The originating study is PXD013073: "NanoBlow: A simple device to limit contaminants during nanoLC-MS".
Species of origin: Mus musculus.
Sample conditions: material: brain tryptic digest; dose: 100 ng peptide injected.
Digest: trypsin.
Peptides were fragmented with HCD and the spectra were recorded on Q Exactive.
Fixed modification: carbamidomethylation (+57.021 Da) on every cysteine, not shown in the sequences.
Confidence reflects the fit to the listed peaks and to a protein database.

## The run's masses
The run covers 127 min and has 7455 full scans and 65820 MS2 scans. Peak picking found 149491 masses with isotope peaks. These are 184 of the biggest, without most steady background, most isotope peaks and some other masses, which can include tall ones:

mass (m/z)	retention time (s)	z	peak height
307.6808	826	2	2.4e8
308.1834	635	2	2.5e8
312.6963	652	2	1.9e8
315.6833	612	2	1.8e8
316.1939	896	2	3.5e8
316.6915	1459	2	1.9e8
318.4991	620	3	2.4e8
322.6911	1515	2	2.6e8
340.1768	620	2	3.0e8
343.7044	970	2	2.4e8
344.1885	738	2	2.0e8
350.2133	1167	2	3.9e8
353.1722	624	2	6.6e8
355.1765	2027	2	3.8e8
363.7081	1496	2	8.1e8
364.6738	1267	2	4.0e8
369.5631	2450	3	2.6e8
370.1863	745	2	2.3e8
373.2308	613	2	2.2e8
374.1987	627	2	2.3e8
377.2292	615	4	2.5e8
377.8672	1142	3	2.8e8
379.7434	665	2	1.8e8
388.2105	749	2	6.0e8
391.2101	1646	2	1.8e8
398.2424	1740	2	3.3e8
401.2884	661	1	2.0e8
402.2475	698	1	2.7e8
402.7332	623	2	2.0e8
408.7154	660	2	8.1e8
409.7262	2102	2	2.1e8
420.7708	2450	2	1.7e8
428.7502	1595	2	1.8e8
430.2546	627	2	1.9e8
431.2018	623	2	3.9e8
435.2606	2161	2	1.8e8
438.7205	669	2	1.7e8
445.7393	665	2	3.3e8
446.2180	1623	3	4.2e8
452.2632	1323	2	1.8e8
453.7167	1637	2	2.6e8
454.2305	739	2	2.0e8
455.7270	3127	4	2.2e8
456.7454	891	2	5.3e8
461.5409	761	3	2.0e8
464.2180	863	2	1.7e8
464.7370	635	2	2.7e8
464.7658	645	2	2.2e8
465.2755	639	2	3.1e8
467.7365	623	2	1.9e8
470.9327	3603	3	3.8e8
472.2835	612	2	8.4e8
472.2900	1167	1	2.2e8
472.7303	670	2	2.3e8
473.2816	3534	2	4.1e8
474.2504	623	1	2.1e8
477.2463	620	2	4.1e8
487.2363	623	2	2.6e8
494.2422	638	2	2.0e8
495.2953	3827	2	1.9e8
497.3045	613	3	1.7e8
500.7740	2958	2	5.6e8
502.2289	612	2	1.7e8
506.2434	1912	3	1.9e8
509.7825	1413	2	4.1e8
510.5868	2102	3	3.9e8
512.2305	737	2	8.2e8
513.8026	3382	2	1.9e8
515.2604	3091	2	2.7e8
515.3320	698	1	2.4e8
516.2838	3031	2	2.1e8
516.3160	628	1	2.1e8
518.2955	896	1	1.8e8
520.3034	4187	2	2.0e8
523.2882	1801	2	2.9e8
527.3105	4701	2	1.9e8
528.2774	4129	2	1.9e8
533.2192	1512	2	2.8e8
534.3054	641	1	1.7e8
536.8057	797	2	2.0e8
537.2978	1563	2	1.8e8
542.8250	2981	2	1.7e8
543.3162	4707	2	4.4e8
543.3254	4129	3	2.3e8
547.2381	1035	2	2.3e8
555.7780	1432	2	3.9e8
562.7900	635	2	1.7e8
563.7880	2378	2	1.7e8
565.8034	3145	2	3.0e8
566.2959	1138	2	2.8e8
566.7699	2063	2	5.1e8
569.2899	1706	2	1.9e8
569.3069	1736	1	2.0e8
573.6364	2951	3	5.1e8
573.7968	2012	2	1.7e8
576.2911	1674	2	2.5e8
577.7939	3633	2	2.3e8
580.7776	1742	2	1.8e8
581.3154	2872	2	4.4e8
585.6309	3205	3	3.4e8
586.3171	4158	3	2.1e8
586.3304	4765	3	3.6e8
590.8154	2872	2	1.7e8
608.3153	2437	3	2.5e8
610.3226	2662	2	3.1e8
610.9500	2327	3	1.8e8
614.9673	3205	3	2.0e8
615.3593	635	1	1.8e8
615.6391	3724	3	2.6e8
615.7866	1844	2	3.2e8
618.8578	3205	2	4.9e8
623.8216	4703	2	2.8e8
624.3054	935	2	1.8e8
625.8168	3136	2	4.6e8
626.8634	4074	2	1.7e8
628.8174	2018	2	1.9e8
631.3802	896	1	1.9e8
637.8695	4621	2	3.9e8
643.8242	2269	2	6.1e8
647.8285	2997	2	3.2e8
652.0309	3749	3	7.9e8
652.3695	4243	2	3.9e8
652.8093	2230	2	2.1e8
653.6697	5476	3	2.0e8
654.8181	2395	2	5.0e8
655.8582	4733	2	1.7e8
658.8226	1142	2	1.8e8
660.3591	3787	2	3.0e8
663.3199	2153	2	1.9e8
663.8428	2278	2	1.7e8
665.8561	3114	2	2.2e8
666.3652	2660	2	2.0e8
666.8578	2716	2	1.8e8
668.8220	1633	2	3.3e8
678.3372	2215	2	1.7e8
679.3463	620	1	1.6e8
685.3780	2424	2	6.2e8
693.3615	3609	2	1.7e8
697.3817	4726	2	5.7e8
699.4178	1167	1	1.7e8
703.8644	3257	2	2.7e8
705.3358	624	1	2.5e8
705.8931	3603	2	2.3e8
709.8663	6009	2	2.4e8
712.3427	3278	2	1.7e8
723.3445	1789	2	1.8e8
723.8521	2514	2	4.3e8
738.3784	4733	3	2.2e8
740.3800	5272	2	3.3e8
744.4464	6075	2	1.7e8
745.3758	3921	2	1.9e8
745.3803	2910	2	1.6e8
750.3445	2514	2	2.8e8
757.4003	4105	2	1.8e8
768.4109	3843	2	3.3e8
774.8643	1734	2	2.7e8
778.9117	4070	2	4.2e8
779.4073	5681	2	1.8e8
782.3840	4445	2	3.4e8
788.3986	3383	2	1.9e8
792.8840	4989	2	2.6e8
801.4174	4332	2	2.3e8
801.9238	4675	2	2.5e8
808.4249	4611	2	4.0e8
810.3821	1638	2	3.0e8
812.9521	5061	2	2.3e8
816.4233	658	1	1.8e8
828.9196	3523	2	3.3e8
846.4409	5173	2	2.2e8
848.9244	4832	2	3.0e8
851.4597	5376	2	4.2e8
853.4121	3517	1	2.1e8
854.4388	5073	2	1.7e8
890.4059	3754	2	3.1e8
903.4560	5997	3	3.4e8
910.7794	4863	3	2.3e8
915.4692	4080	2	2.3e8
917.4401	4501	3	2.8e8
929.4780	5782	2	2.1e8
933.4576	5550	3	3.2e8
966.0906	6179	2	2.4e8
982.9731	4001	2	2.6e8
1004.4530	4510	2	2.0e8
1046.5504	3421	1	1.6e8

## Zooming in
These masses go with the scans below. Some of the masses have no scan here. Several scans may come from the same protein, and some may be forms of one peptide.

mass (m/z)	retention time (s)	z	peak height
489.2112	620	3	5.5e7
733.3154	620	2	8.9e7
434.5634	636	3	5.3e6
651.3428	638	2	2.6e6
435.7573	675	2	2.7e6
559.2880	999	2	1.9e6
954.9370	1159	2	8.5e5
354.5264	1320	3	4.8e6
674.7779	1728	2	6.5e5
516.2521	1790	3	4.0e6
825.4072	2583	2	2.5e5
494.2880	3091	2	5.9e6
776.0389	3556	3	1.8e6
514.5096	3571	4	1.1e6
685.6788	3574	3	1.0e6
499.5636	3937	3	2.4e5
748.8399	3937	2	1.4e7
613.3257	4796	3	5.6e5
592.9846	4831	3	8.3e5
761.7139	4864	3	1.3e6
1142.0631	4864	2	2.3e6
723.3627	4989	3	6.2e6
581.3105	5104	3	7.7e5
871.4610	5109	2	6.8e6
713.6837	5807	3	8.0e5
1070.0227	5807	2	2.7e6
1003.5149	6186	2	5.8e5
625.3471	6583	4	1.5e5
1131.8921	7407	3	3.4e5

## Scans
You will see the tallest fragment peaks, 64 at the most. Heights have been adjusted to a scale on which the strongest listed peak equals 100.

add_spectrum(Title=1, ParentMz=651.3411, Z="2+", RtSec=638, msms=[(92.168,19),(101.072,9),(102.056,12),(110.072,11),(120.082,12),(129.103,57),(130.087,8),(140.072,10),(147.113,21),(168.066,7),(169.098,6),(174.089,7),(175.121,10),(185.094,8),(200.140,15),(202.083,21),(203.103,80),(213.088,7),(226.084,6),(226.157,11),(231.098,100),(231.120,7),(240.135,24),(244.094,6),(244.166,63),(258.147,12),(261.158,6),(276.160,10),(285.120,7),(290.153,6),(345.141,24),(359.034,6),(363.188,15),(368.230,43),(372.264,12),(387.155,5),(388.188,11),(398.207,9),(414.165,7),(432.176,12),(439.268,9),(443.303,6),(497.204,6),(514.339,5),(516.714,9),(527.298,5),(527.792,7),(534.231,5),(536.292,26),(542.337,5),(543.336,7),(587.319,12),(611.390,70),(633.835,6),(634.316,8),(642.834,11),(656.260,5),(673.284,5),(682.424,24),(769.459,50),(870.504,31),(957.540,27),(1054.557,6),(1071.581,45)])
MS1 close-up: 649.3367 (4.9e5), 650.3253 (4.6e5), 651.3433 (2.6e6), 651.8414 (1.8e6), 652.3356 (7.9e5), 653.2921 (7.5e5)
Best candidate: TENSTSAPAAKPK
Estimated confidence: 0.99
From: Histone H1.0 (H1-0, P10922)
Peak assignments:
102.056,imm(E)
129.103,y1-H2O
130.087,y1-NH3
147.113,y1
169.098,internal AP
174.089,internal NS-CO
200.140,internal AK
202.083,internal NS
203.103,a2
213.088,b2-H2O
226.084,internal EN-H2O
226.157,y2-H2O
231.098,b2
240.135,internal APA
244.094,internal EN
244.166,y2
345.141,b3
368.230,internal PAAK
372.264,y3
414.165,b4-H2O
432.176,b4
443.303,y4
514.339,y5
536.292,y11^2+
611.390,y6
673.284,b7-H2O
682.424,y7
769.459,y8
870.504,y9
957.540,y10
1054.557,y11-NH3
1071.581,y11

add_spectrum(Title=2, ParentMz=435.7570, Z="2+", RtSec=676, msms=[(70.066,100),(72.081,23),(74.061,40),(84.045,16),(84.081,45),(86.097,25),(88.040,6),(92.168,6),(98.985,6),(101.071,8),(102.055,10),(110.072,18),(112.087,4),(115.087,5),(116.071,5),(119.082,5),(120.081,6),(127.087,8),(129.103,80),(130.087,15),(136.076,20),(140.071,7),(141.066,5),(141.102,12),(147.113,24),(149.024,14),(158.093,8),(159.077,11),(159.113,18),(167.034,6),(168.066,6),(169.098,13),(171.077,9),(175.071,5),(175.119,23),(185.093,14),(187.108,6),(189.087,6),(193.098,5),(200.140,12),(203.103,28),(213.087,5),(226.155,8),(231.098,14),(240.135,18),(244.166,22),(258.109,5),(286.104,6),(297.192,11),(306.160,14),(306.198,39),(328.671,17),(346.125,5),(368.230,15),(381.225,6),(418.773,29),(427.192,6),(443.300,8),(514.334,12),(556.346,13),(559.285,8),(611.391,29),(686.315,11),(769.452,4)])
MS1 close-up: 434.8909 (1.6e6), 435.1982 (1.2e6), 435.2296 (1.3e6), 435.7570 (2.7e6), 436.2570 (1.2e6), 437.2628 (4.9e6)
Relative to scan 1, the neutral mass is about 431.17 Da lighter. The peaks in common include scan 1's y1, y2, y4, y5, y6 and y8.
Best candidate: TSAPAAKPK
Estimated confidence: 0.99
From: Histone H1.0 (H1-0, P10922)
Peak assignments:
70.066,imm(P)
74.061,a1
84.081,imm(K-NH3)
129.103,y1-H2O
130.087,y1-NH3
147.113,y1
171.077,b2-H2O
189.087,b2
226.155,y2-H2O
240.135,internal APA
244.166,y2
297.192,internal AKP
306.198,y6^2+
368.230,internal PAAK
443.300,y4
514.334,y5
611.391,y6
769.452,y8

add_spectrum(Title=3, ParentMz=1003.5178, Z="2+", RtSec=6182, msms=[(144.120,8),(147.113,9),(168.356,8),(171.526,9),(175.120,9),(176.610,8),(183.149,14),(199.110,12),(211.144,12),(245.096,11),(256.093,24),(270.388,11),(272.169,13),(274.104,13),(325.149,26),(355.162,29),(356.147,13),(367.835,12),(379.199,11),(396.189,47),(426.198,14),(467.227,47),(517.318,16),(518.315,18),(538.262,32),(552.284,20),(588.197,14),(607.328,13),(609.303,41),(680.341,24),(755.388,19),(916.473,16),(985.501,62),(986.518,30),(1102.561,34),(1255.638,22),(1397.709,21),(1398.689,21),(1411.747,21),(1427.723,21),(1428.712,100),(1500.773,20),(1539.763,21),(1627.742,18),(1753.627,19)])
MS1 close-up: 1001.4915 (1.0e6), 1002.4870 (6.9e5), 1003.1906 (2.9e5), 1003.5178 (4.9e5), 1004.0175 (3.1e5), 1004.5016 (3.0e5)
Best candidate: [Gln->pyro-Glu]-QAAAAAAAAAATAAWTGTTFTK
Estimated confidence: 0.90
From: Zinc finger RNA-binding protein (Zfr, O88532)
Peak assignments:
147.113,y1
325.149,b4
396.189,b5
467.227,b6
538.262,b7
609.303,b8
680.341,b9
755.388,y7
1255.638,y12
1397.709,y14
1539.763,y16

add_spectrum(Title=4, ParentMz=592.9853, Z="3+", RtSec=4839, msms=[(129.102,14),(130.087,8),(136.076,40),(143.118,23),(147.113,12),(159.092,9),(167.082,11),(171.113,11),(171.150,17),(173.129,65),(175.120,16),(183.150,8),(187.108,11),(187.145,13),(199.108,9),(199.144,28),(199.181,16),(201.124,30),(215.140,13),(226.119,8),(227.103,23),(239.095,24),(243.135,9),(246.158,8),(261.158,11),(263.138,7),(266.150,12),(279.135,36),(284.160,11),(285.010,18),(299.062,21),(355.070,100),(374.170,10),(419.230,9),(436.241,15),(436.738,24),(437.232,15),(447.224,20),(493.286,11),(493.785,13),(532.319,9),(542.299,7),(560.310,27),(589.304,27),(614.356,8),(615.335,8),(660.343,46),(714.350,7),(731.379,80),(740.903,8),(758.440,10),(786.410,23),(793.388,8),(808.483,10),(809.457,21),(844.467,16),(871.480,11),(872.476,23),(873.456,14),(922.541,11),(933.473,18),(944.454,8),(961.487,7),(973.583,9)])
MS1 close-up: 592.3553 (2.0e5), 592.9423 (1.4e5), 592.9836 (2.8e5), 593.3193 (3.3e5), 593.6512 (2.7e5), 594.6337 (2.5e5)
Best candidate: PSVYIPEFIAANQTAR
Estimated confidence: 0.99
From: Inositol-3-phosphate synthase 1 (Isyna1, Q9JHU9)
Peak assignments:
136.076,imm(Y)
167.082,b2-H2O
175.120,y1
246.158,y2
266.150,b3-H2O
284.160,b3
374.170,internal PEF
419.230,a4
447.224,b4
542.299,b5-H2O
560.310,b5
589.304,y5
660.343,y6
714.350,y7-NH3
731.379,y7
786.410,b7
844.467,y8
933.473,b8

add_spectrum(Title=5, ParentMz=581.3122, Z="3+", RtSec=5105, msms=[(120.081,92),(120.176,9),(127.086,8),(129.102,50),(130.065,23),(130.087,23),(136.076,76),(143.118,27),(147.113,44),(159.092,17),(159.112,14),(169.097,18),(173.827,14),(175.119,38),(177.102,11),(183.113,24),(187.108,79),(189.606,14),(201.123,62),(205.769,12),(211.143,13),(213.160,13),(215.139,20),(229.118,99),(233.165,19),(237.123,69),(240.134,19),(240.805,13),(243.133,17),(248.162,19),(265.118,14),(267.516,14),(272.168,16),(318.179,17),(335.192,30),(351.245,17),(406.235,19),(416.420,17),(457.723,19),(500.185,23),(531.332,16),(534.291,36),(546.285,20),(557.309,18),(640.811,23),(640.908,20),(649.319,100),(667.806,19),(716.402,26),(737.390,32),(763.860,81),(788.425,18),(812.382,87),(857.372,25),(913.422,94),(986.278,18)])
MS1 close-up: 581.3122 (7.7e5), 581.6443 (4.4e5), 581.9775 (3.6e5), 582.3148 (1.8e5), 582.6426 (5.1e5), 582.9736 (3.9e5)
Best candidate: VELFGLGITYDQASTK
Estimated confidence: 0.99
From: Microtubule-associated protein 2 (Map2, P20357)
Peak assignments:
120.081,imm(F)
129.102,y1-H2O
130.087,y1-NH3
136.076,imm(Y)
147.113,y1
159.092,y3-H2O^2+
201.123,a2
215.139,internal IT
229.118,b2
237.123,internal TY-CO
243.133,internal EL
248.162,y2
265.118,internal TY
335.192,y3
406.235,y4
534.291,y5
546.285,b5
649.319,y6
716.402,b7
812.382,y7
913.422,y8

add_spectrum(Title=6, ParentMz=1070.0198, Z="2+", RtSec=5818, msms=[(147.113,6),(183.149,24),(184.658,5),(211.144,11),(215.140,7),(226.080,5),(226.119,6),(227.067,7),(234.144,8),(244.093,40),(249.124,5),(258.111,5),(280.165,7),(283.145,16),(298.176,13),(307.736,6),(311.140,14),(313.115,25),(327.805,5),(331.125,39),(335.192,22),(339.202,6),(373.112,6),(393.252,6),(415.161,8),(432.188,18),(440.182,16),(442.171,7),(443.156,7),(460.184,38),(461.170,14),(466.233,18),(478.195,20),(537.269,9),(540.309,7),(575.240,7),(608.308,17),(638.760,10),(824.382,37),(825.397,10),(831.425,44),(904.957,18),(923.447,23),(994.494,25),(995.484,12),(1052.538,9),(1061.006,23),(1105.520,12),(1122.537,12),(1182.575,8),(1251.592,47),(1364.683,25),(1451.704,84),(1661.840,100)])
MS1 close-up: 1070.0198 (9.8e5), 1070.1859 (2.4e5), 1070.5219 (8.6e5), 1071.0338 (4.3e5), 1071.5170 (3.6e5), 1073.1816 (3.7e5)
Best candidate: QDSFPISLEQAVTDAAMTSK
Estimated confidence: 0.99
From: Microtubule-associated protein 2 (Map2, P20357)
Peak assignments:
147.113,y1
183.149,internal PI-CO
211.144,internal PI
226.080,b2-H2O
227.067,b2-NH3
234.144,y2
244.093,b2
258.111,internal EQ
280.165,internal PIS-H2O
298.176,internal PIS
313.115,b3-H2O
331.125,b3
335.192,y3
460.184,b4-H2O
461.170,b4-NH3
466.233,y4
478.195,b4
537.269,y5
575.240,b5
608.308,y6
824.382,y8
831.425,y16^2+
904.957,y17^2+
923.447,y9
994.494,y10
1061.006,parent-H2O^2+
1105.520,y11-NH3
1122.537,y11
1251.592,y12
1364.683,y13
1451.704,y14
1661.840,y16

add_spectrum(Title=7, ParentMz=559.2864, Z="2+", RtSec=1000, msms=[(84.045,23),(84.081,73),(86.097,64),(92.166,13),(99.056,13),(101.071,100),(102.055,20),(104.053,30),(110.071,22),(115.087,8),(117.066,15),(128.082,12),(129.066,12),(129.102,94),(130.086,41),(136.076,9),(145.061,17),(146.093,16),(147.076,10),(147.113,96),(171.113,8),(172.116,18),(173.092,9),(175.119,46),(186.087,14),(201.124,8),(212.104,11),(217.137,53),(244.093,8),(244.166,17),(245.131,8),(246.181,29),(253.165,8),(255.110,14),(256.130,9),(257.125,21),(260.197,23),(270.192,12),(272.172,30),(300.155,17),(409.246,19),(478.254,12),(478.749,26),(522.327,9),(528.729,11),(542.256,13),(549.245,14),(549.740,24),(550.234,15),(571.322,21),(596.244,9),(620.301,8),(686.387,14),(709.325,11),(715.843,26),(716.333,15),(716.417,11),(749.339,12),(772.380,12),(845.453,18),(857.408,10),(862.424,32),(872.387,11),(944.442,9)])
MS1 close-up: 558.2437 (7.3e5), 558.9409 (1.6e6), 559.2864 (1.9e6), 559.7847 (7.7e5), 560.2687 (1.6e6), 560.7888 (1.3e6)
Best candidate: GSQEGHIYVK
Estimated confidence: 0.99
From: Opalin (Opalin, Q7M750)
Peak assignments:
84.045,imm(E-H2O)
84.081,imm(K-NH3)
86.097,imm(L/I)
101.071,imm(Q)
102.055,imm(E)
110.071,imm(H)
117.066,a2
129.102,y1-H2O
130.086,y1-NH3
136.076,imm(Y)
145.061,b2
147.113,y1
246.181,y2
255.110,b3-H2O
409.246,y3
478.254,y8-H2O^2+
478.749,y8-NH3^2+
522.327,y4
596.244,b6
709.325,b7
716.417,y6
845.453,y7
872.387,b8

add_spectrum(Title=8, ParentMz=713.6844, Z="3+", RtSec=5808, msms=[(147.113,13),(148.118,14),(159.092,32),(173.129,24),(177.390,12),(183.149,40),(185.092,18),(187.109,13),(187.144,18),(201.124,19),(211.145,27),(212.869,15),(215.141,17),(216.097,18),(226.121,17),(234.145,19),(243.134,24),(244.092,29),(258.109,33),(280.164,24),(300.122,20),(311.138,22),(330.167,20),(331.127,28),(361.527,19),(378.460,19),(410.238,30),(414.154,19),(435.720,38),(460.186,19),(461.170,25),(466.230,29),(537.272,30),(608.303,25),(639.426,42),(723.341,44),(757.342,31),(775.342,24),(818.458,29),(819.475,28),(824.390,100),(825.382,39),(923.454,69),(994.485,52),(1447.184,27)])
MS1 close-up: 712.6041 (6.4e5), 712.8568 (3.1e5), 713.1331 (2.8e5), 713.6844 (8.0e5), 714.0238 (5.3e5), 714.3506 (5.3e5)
Same neutral mass as scan 6, in a different charge state and at about the same time. Shared peaks include that scan's y1, y2, y4, y5, y6, y8, y9 and y10.
Best candidate: QDSFPISLEQAVTDAAMTSK
Estimated confidence: 0.99
From: Microtubule-associated protein 2 (Map2, P20357)
Peak assignments:
147.113,y1
159.092,y3-H2O^2+
173.129,internal IS-CO
183.149,internal PI-CO
201.124,internal IS
211.145,internal PI
215.141,internal LE-CO
216.097,a2
234.145,y2
243.134,internal LE
244.092,b2
258.109,internal EQ
330.167,internal SLE
331.127,b3
460.186,b4-H2O
461.170,b4-NH3
466.230,y4
537.272,y5
608.303,y6
723.341,y7
757.342,b7-H2O
824.390,y8
923.454,y9
994.485,y10

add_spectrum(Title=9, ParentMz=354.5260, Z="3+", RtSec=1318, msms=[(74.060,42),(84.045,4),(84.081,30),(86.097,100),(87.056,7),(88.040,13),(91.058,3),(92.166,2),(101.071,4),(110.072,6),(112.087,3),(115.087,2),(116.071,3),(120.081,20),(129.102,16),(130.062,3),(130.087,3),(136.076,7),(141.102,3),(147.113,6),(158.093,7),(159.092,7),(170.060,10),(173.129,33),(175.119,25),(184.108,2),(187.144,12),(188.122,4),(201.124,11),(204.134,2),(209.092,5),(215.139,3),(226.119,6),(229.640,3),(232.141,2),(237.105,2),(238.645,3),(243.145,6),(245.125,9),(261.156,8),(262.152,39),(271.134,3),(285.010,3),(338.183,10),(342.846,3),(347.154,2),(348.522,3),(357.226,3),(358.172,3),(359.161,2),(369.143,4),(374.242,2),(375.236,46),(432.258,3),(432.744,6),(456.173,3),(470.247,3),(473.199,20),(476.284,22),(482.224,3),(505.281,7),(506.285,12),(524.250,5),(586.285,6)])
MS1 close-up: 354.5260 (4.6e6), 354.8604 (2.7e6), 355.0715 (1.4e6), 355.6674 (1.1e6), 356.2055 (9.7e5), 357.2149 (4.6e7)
Best candidate: NKDDLTLSR
Estimated confidence: 0.99
From: Microtubule-associated protein 2 (Map2, P20357)
Peak assignments:
74.060,imm(T)
84.081,imm(K-NH3)
86.097,imm(L/I)
87.056,a1
88.040,imm(D)
112.087,imm(R-NH3)
158.093,y1-NH3
173.129,internal LS-CO
175.119,y1
187.144,internal LT-CO
188.122,y3^2+
201.124,internal LS
215.139,internal LT
226.119,b2-NH3
229.640,y4-H2O^2+
237.105,b4^2+
238.645,y4^2+
243.145,b2
245.125,y2-NH3
262.152,y2
348.522,parent-H2O^3+
357.226,y3-H2O
358.172,b3
375.236,y3
456.173,b4-NH3
473.199,b4
476.284,y4
586.285,b5

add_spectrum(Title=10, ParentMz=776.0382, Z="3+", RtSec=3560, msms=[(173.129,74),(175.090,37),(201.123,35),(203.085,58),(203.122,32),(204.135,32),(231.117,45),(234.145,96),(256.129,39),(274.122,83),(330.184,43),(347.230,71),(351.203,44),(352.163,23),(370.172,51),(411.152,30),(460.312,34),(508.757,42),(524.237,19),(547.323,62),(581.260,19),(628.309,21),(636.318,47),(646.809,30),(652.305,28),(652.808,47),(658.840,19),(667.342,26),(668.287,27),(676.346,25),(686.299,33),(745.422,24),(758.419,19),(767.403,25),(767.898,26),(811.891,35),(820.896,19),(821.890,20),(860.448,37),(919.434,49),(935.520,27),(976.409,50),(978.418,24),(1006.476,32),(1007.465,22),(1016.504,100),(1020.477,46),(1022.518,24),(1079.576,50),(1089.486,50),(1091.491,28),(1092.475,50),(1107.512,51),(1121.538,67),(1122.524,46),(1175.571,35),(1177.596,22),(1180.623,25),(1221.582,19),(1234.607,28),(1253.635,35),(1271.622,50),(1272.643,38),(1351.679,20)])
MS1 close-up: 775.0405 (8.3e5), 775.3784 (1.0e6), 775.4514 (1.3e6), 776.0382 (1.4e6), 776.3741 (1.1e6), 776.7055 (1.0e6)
Best candidate: EDSPLGSPGSQPGTPDEQPVFGK
Estimated confidence: 0.90
From: Ermin (Ermn, Q5EBJ4)
Peak assignments:
204.135,y2
256.129,internal PGT
351.203,y3
370.172,internal PGSQ
411.152,b4-H2O
508.757,y9^2+
524.237,b5-H2O
547.323,y5
581.260,b6-H2O
636.318,y12^2+
668.287,b7-H2O
686.299,b7
811.891,y16-H2O^2+
820.896,y16^2+
1016.504,y9
1271.622,y12

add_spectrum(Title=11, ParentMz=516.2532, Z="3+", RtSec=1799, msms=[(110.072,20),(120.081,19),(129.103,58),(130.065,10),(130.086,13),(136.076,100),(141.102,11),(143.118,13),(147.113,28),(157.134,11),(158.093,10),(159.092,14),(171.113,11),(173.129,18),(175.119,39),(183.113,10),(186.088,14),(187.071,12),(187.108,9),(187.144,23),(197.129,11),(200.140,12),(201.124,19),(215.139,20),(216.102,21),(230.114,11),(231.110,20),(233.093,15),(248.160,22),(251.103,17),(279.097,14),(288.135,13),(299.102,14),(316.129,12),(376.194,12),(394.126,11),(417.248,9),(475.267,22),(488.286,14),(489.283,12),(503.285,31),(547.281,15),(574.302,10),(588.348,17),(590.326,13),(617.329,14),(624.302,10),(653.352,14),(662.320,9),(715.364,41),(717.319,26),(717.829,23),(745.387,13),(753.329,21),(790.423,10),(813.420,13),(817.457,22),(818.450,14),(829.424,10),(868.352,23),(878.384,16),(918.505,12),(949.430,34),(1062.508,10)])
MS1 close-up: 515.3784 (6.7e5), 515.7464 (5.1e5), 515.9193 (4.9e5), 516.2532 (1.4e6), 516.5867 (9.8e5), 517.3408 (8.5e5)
Best candidate: IN[Deamidated]AANIATDDERDK
Estimated confidence: 0.85
From: Sodium/potassium-transporting ATPase subunit beta-2 (Atp1b2, P14231)
Peak assignments:
129.103,y1-H2O
130.086,y1-NH3
147.113,y1
201.124,a2
547.281,y4
624.302,y11^2+
662.320,y5
717.319,y13^2+
878.384,y7
949.430,y8
1062.508,y9

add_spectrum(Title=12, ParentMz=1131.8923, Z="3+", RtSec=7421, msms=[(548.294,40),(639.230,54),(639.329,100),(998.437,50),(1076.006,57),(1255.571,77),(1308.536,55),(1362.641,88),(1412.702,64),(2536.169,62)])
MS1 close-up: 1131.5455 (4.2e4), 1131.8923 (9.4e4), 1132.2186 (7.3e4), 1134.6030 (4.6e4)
Best candidate: GVVESVVTIEDDFITVVQ[Deamidated]TTTDEGESGSHSVR
Estimated confidence: 0.40
From: Microtubule-associated protein 2 (Map2, P20357), if the peptide is right
Peak assignments:
1076.006,y20^2+
1255.571,y23^2+
1362.641,y25^2+
2536.169,b24

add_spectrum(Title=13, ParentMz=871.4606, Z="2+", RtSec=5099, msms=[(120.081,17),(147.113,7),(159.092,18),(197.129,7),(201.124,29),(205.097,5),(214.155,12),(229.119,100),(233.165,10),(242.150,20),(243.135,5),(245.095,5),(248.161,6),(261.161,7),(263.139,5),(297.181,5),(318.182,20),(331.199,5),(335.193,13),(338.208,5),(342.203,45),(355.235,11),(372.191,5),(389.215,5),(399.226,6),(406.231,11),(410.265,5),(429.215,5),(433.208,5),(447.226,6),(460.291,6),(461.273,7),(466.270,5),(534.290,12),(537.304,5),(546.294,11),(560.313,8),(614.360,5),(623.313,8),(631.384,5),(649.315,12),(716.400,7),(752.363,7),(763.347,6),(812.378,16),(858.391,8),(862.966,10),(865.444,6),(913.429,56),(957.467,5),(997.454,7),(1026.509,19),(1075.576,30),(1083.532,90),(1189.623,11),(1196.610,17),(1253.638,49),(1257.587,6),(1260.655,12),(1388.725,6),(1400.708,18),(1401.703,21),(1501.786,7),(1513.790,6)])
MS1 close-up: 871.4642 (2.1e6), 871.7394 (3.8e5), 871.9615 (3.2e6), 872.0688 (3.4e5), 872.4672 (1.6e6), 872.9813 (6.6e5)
The same neutral mass as scan 5, in a different charge state and at about the same time. Shared peaks include that scan's y1, y2, y3, y4, y5, y6, y7 and y8.
Best candidate: VELFGLGITYDQASTK
Estimated confidence: 0.99
From: Microtubule-associated protein 2 (Map2, P20357)
Peak assignments:
120.081,imm(F)
147.113,y1
201.124,a2
205.097,internal FG
229.119,b2
233.165,internal LF-CO
243.135,internal EL
248.161,y2
261.161,internal LF
318.182,internal LFG
335.193,y3
342.203,b3
406.231,y4
447.226,internal ELFG
534.290,y5
546.294,b5
649.315,y6
716.400,b7
812.378,y7
913.429,y8
1026.509,y9
1075.576,b10-H2O
1083.532,y10
1196.610,y11
1253.638,y12
1400.708,y13
1401.703,y13 iso1
1513.790,y14
Probably mixed in: QLLQANPILESFGNAK/2 at m/z 871.99, with b2 242.150, b3 355.235, y4 389.215, y6 623.313, y7 752.363, y8 865.444, y11 1189.623, y12 1260.655, y13 1388.725

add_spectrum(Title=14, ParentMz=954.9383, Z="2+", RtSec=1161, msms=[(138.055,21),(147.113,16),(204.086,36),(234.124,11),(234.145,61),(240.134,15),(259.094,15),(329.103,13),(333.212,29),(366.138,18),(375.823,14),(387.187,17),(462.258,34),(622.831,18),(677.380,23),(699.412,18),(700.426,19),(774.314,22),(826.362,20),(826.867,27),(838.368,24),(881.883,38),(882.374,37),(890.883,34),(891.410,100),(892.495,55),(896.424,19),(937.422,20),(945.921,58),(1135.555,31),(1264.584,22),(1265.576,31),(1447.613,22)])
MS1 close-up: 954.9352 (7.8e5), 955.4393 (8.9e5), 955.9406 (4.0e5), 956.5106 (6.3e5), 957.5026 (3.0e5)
Best candidate: KEEEEEEEEASKEVSK
Estimated confidence: 0.99
From: Alpha-internexin (Ina, P46660)
Peak assignments:
147.113,y1
234.145,y2
240.134,b2-H2O
259.094,internal EE
333.212,y3
387.187,b3
462.258,y4
677.380,y6
774.314,b6
826.362,y14^2+
826.867,y14^2+ iso1
838.368,b14^2+
881.883,b15^2+
882.374,y15-NH3^2+
890.883,y15^2+
945.921,parent-H2O^2+
1135.555,y10
1264.584,y11
1447.613,b12

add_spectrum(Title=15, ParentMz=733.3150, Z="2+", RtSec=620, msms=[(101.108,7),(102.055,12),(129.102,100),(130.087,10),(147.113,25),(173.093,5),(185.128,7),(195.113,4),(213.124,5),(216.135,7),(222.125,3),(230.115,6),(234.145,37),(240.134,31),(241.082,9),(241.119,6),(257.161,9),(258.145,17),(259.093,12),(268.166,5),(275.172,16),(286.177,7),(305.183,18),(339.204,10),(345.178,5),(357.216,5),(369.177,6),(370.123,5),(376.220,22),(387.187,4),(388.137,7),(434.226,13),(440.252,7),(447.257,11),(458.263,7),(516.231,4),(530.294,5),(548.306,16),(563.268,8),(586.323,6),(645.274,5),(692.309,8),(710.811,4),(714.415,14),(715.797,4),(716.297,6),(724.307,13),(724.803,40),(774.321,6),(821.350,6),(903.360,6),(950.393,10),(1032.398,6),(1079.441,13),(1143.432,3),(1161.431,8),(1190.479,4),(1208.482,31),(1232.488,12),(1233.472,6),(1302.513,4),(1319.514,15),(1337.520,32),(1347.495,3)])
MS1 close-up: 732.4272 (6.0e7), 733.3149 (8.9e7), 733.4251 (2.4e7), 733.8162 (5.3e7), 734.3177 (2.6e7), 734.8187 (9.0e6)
Relative to scan 14, the neutral mass is about 443.25 Da lighter. Shared peaks include scan 14's b3, b6, y1 and y2. Moved by the same mass: that scan's y10 to 692.309 (y6 here), y11 to 821.350 (y7 here).
Best candidate: KEEEEEEEEASK
Estimated confidence: 0.99
From: Alpha-internexin (Ina, P46660)
Peak assignments:
101.108,a1
102.055,imm(E)
129.102,y1-H2O
130.087,y1-NH3
147.113,y1
216.135,y2-H2O
234.145,y2
240.134,b2-H2O
241.082,internal EE-H2O
241.119,b2-NH3
258.145,b2
259.093,internal EE
305.183,y3
369.177,b3-H2O
370.123,internal EEE-H2O
387.187,b3
388.137,internal EEE
434.226,y4
516.231,b4
563.268,y5
645.274,b5
692.309,y6
724.307,parent-H2O^2+
724.803,parent-NH3^2+
774.321,b6
821.350,y7
903.360,b7
950.393,y8
1032.398,b8
1079.441,y9
1143.432,b9-H2O
1161.431,b9
1190.479,y10-H2O
1208.482,y10
1232.488,b10
1319.514,b11
1337.520,y11

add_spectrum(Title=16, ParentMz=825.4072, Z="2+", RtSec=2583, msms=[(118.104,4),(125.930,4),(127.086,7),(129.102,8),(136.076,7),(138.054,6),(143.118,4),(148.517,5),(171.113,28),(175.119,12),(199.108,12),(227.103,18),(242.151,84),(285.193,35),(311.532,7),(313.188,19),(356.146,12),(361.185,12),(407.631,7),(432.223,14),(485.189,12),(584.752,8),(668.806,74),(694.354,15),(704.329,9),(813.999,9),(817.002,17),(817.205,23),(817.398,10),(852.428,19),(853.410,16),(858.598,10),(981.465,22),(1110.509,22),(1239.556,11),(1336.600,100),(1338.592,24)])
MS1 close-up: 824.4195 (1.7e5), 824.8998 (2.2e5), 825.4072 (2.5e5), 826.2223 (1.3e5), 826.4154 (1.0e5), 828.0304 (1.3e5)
Best candidate: no reliable match

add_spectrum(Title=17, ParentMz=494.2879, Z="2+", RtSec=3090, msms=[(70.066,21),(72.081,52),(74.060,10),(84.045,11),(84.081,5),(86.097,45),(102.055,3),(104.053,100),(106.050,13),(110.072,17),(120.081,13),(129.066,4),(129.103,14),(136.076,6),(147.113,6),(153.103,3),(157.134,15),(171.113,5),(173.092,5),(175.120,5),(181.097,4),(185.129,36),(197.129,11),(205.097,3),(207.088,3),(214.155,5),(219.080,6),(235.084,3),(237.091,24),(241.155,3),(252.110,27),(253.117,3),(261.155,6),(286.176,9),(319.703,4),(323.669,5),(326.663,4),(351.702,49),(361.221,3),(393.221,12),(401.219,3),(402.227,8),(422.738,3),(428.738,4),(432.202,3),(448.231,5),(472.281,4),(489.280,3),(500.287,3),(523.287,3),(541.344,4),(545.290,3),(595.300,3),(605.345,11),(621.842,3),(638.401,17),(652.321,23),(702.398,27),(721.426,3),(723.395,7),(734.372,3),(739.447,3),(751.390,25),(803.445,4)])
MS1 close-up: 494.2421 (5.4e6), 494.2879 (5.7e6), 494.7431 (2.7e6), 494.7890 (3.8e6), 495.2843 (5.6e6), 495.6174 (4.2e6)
Best candidate: LATPGLM[Oxidation]IR
Estimated confidence: 0.90
From: Sodium/potassium-transporting ATPase subunit beta-2 (Atp1b2, P14231)
Peak assignments:
70.066,imm(P)
74.060,imm(T)
86.097,imm(L/I)
104.053,imm(M)
157.134,a2
171.113,internal GL
173.092,internal AT
175.120,y1
185.129,b2
286.176,b3
319.703,y6-CH4SO^2+
351.702,y6^2+
393.221,y7-H2O^2+
402.227,y7^2+
428.738,y8-H2O^2+
541.344,y5-CH4SO
605.345,y5
638.401,y6-CH4SO
702.398,y6
739.447,y7-CH4SO
803.445,y7

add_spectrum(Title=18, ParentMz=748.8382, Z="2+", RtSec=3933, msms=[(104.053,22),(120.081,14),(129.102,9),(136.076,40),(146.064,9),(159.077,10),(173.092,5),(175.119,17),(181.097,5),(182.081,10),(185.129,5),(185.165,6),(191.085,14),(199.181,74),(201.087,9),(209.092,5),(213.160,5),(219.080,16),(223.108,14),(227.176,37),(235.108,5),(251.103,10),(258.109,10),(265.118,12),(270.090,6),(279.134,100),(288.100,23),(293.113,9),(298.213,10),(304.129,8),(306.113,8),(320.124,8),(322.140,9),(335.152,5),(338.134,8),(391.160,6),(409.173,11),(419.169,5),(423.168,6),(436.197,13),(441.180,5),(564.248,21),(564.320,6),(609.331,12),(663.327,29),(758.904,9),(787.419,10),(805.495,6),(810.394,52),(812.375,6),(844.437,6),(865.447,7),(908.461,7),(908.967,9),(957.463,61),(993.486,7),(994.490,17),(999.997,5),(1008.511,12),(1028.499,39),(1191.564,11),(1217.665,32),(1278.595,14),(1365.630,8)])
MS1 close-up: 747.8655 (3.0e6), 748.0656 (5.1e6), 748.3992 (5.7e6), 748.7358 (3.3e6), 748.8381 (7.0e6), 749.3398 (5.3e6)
Best candidate: MSSYAFFVQTCR
Estimated confidence: 0.99
From: High mobility group protein B1 (Hmgb1, P63158) (or a close relative)
Peak assignments:
104.053,imm(M)
120.081,imm(F)
136.076,imm(Y)
175.119,y1
191.085,a2
219.080,b2
223.108,internal SY-CO
235.108,internal YA
251.103,internal SY
288.100,b3-H2O
304.129,internal SYA-H2O
306.113,b3
320.124,internal SSY-H2O
322.140,internal SYA
335.152,y2
338.134,internal SSY
409.173,internal SSYA
419.169,y3-NH3
436.197,y3
663.327,y5
810.394,y6
957.463,y7
1028.499,y8
1191.564,y9
1278.595,y10
1365.630,y11

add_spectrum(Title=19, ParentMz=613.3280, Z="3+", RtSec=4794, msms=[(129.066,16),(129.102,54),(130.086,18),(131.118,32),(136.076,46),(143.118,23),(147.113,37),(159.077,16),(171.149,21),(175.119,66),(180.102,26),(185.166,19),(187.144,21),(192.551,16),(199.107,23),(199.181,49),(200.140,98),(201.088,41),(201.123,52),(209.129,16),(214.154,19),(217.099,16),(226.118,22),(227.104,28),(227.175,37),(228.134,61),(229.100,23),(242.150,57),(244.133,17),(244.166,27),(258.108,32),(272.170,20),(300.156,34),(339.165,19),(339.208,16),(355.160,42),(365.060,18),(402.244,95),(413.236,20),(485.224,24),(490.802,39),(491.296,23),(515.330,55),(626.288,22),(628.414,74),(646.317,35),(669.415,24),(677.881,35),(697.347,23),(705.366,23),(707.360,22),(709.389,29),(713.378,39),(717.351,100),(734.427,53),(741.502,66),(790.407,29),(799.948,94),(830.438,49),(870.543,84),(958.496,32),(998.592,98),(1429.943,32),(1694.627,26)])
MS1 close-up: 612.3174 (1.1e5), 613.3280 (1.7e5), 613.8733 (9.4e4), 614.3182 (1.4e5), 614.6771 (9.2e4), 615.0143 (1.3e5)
Best candidate: EAVIPEQLQIAEDNLR
Estimated confidence: 0.99
From: Choline transporter-like protein 1 (Slc44a1, Q6X893)
Peak assignments:
175.119,y1
201.088,b2
300.156,b3
355.160,internal PEQ
402.244,y3
413.236,b4
646.317,y5
709.389,internal PEQLQI
713.378,y12^2+
717.351,y6
830.438,y7
958.496,y8

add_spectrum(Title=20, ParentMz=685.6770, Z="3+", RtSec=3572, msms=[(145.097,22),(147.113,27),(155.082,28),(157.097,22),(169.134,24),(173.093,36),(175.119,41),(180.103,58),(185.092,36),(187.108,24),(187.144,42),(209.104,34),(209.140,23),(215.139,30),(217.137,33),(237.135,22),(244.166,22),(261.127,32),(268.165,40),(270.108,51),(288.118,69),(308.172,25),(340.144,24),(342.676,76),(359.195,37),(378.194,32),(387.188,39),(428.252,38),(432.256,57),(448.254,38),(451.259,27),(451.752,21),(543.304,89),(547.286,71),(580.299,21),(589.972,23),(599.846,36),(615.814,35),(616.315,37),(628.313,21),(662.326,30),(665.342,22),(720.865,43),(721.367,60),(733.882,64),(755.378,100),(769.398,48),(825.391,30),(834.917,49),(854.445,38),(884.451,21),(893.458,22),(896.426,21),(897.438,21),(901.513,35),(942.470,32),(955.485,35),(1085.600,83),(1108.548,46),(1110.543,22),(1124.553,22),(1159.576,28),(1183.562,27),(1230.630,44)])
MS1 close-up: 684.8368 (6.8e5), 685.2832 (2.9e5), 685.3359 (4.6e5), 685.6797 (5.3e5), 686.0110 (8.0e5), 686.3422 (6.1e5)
Best candidate: ATDVMAHVAGFTVAHDVSAR
Estimated confidence: 0.99
From: Oxaloacetate tautomerase Fahd2a, mitochondrial (Fahd2a, Q3TC72)
Peak assignments:
145.097,a2
155.082,b2-H2O
173.093,b2
175.119,y1
187.108,internal VS
209.104,internal AH
209.140,internal HV-CO
237.135,internal HV
270.108,b3-H2O
288.118,b3
308.172,internal AHV
340.144,internal MAH
342.676,y6^2+
359.195,a4
378.194,y7^2+
387.188,b4
432.256,y4
547.286,y5
580.299,y11^2+
589.972,y17^3+
615.814,y12^2+
616.315,y12^2+ iso1
628.313,y18^3+
665.342,y13^2+
733.882,y14^2+
755.378,y7
769.398,y15^2+
825.391,b8
834.917,y16^2+
854.445,y8
884.451,y17^2+
896.426,b9
955.485,y9
1159.576,y11
1183.562,b12-H2O
1230.630,y12

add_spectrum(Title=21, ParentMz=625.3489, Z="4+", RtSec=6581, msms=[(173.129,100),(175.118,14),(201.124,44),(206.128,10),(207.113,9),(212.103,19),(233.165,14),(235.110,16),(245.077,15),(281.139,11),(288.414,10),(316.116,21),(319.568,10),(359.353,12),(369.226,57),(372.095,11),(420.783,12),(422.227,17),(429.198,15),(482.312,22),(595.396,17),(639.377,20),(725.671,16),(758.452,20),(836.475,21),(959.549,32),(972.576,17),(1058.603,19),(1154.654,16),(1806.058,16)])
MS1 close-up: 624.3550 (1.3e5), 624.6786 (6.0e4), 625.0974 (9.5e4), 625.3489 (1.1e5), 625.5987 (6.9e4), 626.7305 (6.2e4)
Best candidate: FSTGGLSISGLNPLPNPSYLLPPR selected as M+1
Estimated confidence: 0.80
From: Alpha-internexin (Ina, P46660), if the peptide is right
Peak assignments:
175.118,y1
207.113,a2
235.110,b2
369.226,y3
482.312,y4
595.396,y5
758.452,y6
959.549,y18-NH3^2+

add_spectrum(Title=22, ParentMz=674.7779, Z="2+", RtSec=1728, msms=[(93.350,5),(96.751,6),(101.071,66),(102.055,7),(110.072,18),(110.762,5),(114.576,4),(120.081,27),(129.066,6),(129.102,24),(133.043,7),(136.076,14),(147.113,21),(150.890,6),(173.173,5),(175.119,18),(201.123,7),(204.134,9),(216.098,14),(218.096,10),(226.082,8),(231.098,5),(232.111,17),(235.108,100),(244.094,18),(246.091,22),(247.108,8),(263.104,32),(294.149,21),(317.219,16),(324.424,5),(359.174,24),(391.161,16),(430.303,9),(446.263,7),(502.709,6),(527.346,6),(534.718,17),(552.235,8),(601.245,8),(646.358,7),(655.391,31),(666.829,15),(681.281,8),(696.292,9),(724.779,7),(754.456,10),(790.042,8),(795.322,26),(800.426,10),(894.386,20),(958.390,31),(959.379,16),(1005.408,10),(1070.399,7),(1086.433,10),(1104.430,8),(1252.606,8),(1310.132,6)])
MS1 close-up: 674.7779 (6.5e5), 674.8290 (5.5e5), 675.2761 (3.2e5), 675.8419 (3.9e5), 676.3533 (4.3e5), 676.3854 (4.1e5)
Best candidate: DFQYNEEEM[Oxidation]K
Estimated confidence: 0.99
From: V-type proton ATPase subunit C 1 (Atp6v1c1, Q9Z1G3)
Peak assignments:
101.071,imm(Q)
102.055,imm(E)
120.081,imm(F)
129.102,y1-H2O
136.076,imm(Y)
147.113,y1
235.108,a2
263.104,b2
294.149,y2
391.161,b3
534.718,y8-H2O^2+
552.235,y4
681.281,y5
795.322,y6
894.386,y7-CH4SO
958.390,y7
1086.433,y8

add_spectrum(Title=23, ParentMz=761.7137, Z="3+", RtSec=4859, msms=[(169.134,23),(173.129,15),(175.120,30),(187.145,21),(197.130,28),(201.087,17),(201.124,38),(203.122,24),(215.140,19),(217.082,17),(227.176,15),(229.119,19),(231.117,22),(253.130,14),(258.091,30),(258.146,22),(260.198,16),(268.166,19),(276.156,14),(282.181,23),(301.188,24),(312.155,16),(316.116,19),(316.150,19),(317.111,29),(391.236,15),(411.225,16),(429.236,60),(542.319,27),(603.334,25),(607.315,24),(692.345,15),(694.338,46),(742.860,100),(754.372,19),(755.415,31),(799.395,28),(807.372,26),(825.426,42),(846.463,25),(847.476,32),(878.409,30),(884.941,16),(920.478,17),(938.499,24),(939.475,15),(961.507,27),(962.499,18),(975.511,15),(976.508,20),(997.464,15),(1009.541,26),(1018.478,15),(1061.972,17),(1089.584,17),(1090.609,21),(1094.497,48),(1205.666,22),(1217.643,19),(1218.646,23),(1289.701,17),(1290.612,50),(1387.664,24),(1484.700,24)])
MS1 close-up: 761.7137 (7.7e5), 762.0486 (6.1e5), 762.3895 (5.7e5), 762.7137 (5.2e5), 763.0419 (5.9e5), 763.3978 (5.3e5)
Best candidate: LSVEIPCPPPVSEADLSTDEK
Estimated confidence: 0.99
From: Microtubule-associated protein 2 (Map2, P20357)
Peak assignments:
173.129,a2
201.124,b2
258.146,y2-H2O
276.156,y2
282.181,b3-H2O
316.116,internal EAD
316.150,internal SVE
391.236,internal PPPV
411.225,b4-H2O
429.236,b4
542.319,b5
692.345,y6
694.338,y13^2+
742.860,y14^2+
799.395,b7
807.372,y7
878.409,y8
975.511,b9-H2O
1094.497,y10
1290.612,y12
1387.664,y13
1484.700,y14

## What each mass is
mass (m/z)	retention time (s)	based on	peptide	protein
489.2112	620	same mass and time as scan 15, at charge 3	KEEEEEEEEASK	Ina
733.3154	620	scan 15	KEEEEEEEEASK	Ina
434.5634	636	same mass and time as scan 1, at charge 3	TENSTSAPAAKPK	H1-0
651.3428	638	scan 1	TENSTSAPAAKPK	H1-0
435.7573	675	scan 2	TSAPAAKPK	H1-0
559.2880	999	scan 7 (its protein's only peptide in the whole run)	GSQEGHIYVK	Opalin (rests on one peptide)
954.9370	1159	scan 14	KEEEEEEEEASKEVSK	Ina
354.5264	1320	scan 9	NKDDLTLSR	Map2
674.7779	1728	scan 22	DFQYNEEEM[Oxidation]K	Atp6v1c1
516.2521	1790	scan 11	IN[Deamidated]AANIATDDERDK	Atp1b2
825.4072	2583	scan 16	unassigned	-
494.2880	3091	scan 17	LATPGLM[Oxidation]IR	Atp1b2
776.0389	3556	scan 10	EDSPLGSPGSQPGTPDEQPVFGK	Ermn
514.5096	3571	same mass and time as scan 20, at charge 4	ATDVMAHVAGFTVAHDVSAR	Fahd2a
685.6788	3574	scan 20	ATDVMAHVAGFTVAHDVSAR	Fahd2a
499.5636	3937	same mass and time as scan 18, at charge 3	MSSYAFFVQTCR	Hmgb1 (or a close relative)
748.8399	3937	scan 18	MSSYAFFVQTCR	Hmgb1 (or a close relative)
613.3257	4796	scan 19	EAVIPEQLQIAEDNLR	Slc44a1
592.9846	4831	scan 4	PSVYIPEFIAANQTAR	Isyna1
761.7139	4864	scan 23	LSVEIPCPPPVSEADLSTDEK	Map2
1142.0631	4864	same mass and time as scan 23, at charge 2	LSVEIPCPPPVSEADLSTDEK	Map2
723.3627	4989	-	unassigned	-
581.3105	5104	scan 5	VELFGLGITYDQASTK	Map2
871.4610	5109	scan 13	VELFGLGITYDQASTK	Map2
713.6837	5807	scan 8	QDSFPISLEQAVTDAAMTSK	Map2
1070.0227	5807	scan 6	QDSFPISLEQAVTDAAMTSK	Map2
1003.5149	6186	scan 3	[Gln->pyro-Glu]-QAAAAAAAAAATAAWTGTTFTK	Zfr
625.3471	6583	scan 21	FSTGGLSISGLNPLPNPSYLLPPR selected as M+1 (uncertain)	Ina, if the peptide is right
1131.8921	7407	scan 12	GVVESVVTIEDDFITVVQ[Deamidated]TTTDEGESGSHSVR (only a guess)	Map2, if the peptide is right

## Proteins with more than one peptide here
- Scans 1 and 2: 2 peptides of Histone H1.0 (H1-0, P10922). These scans cover residues 2-14 of its 194 residues.
- Scans 5, 6, 8, 9, 13 and 23: 4 peptides of Microtubule-associated protein 2 (Map2, P20357). These scans cover residues 494-513, 678-686, 989-1004 and 1175-1195 of its 1828 residues. Scan 12 may belong here too.
- Scans 11 and 17: 2 peptides of Sodium/potassium-transporting ATPase subunit beta-2 (Atp1b2, P14231). These scans cover residues 77-85 and 263-276 of its 290 residues.
- Scans 14 and 15: 2 peptides of Alpha-internexin (Ina, P46660). These scans cover residues 448-463 of its 501 residues. Scan 21 may belong here too.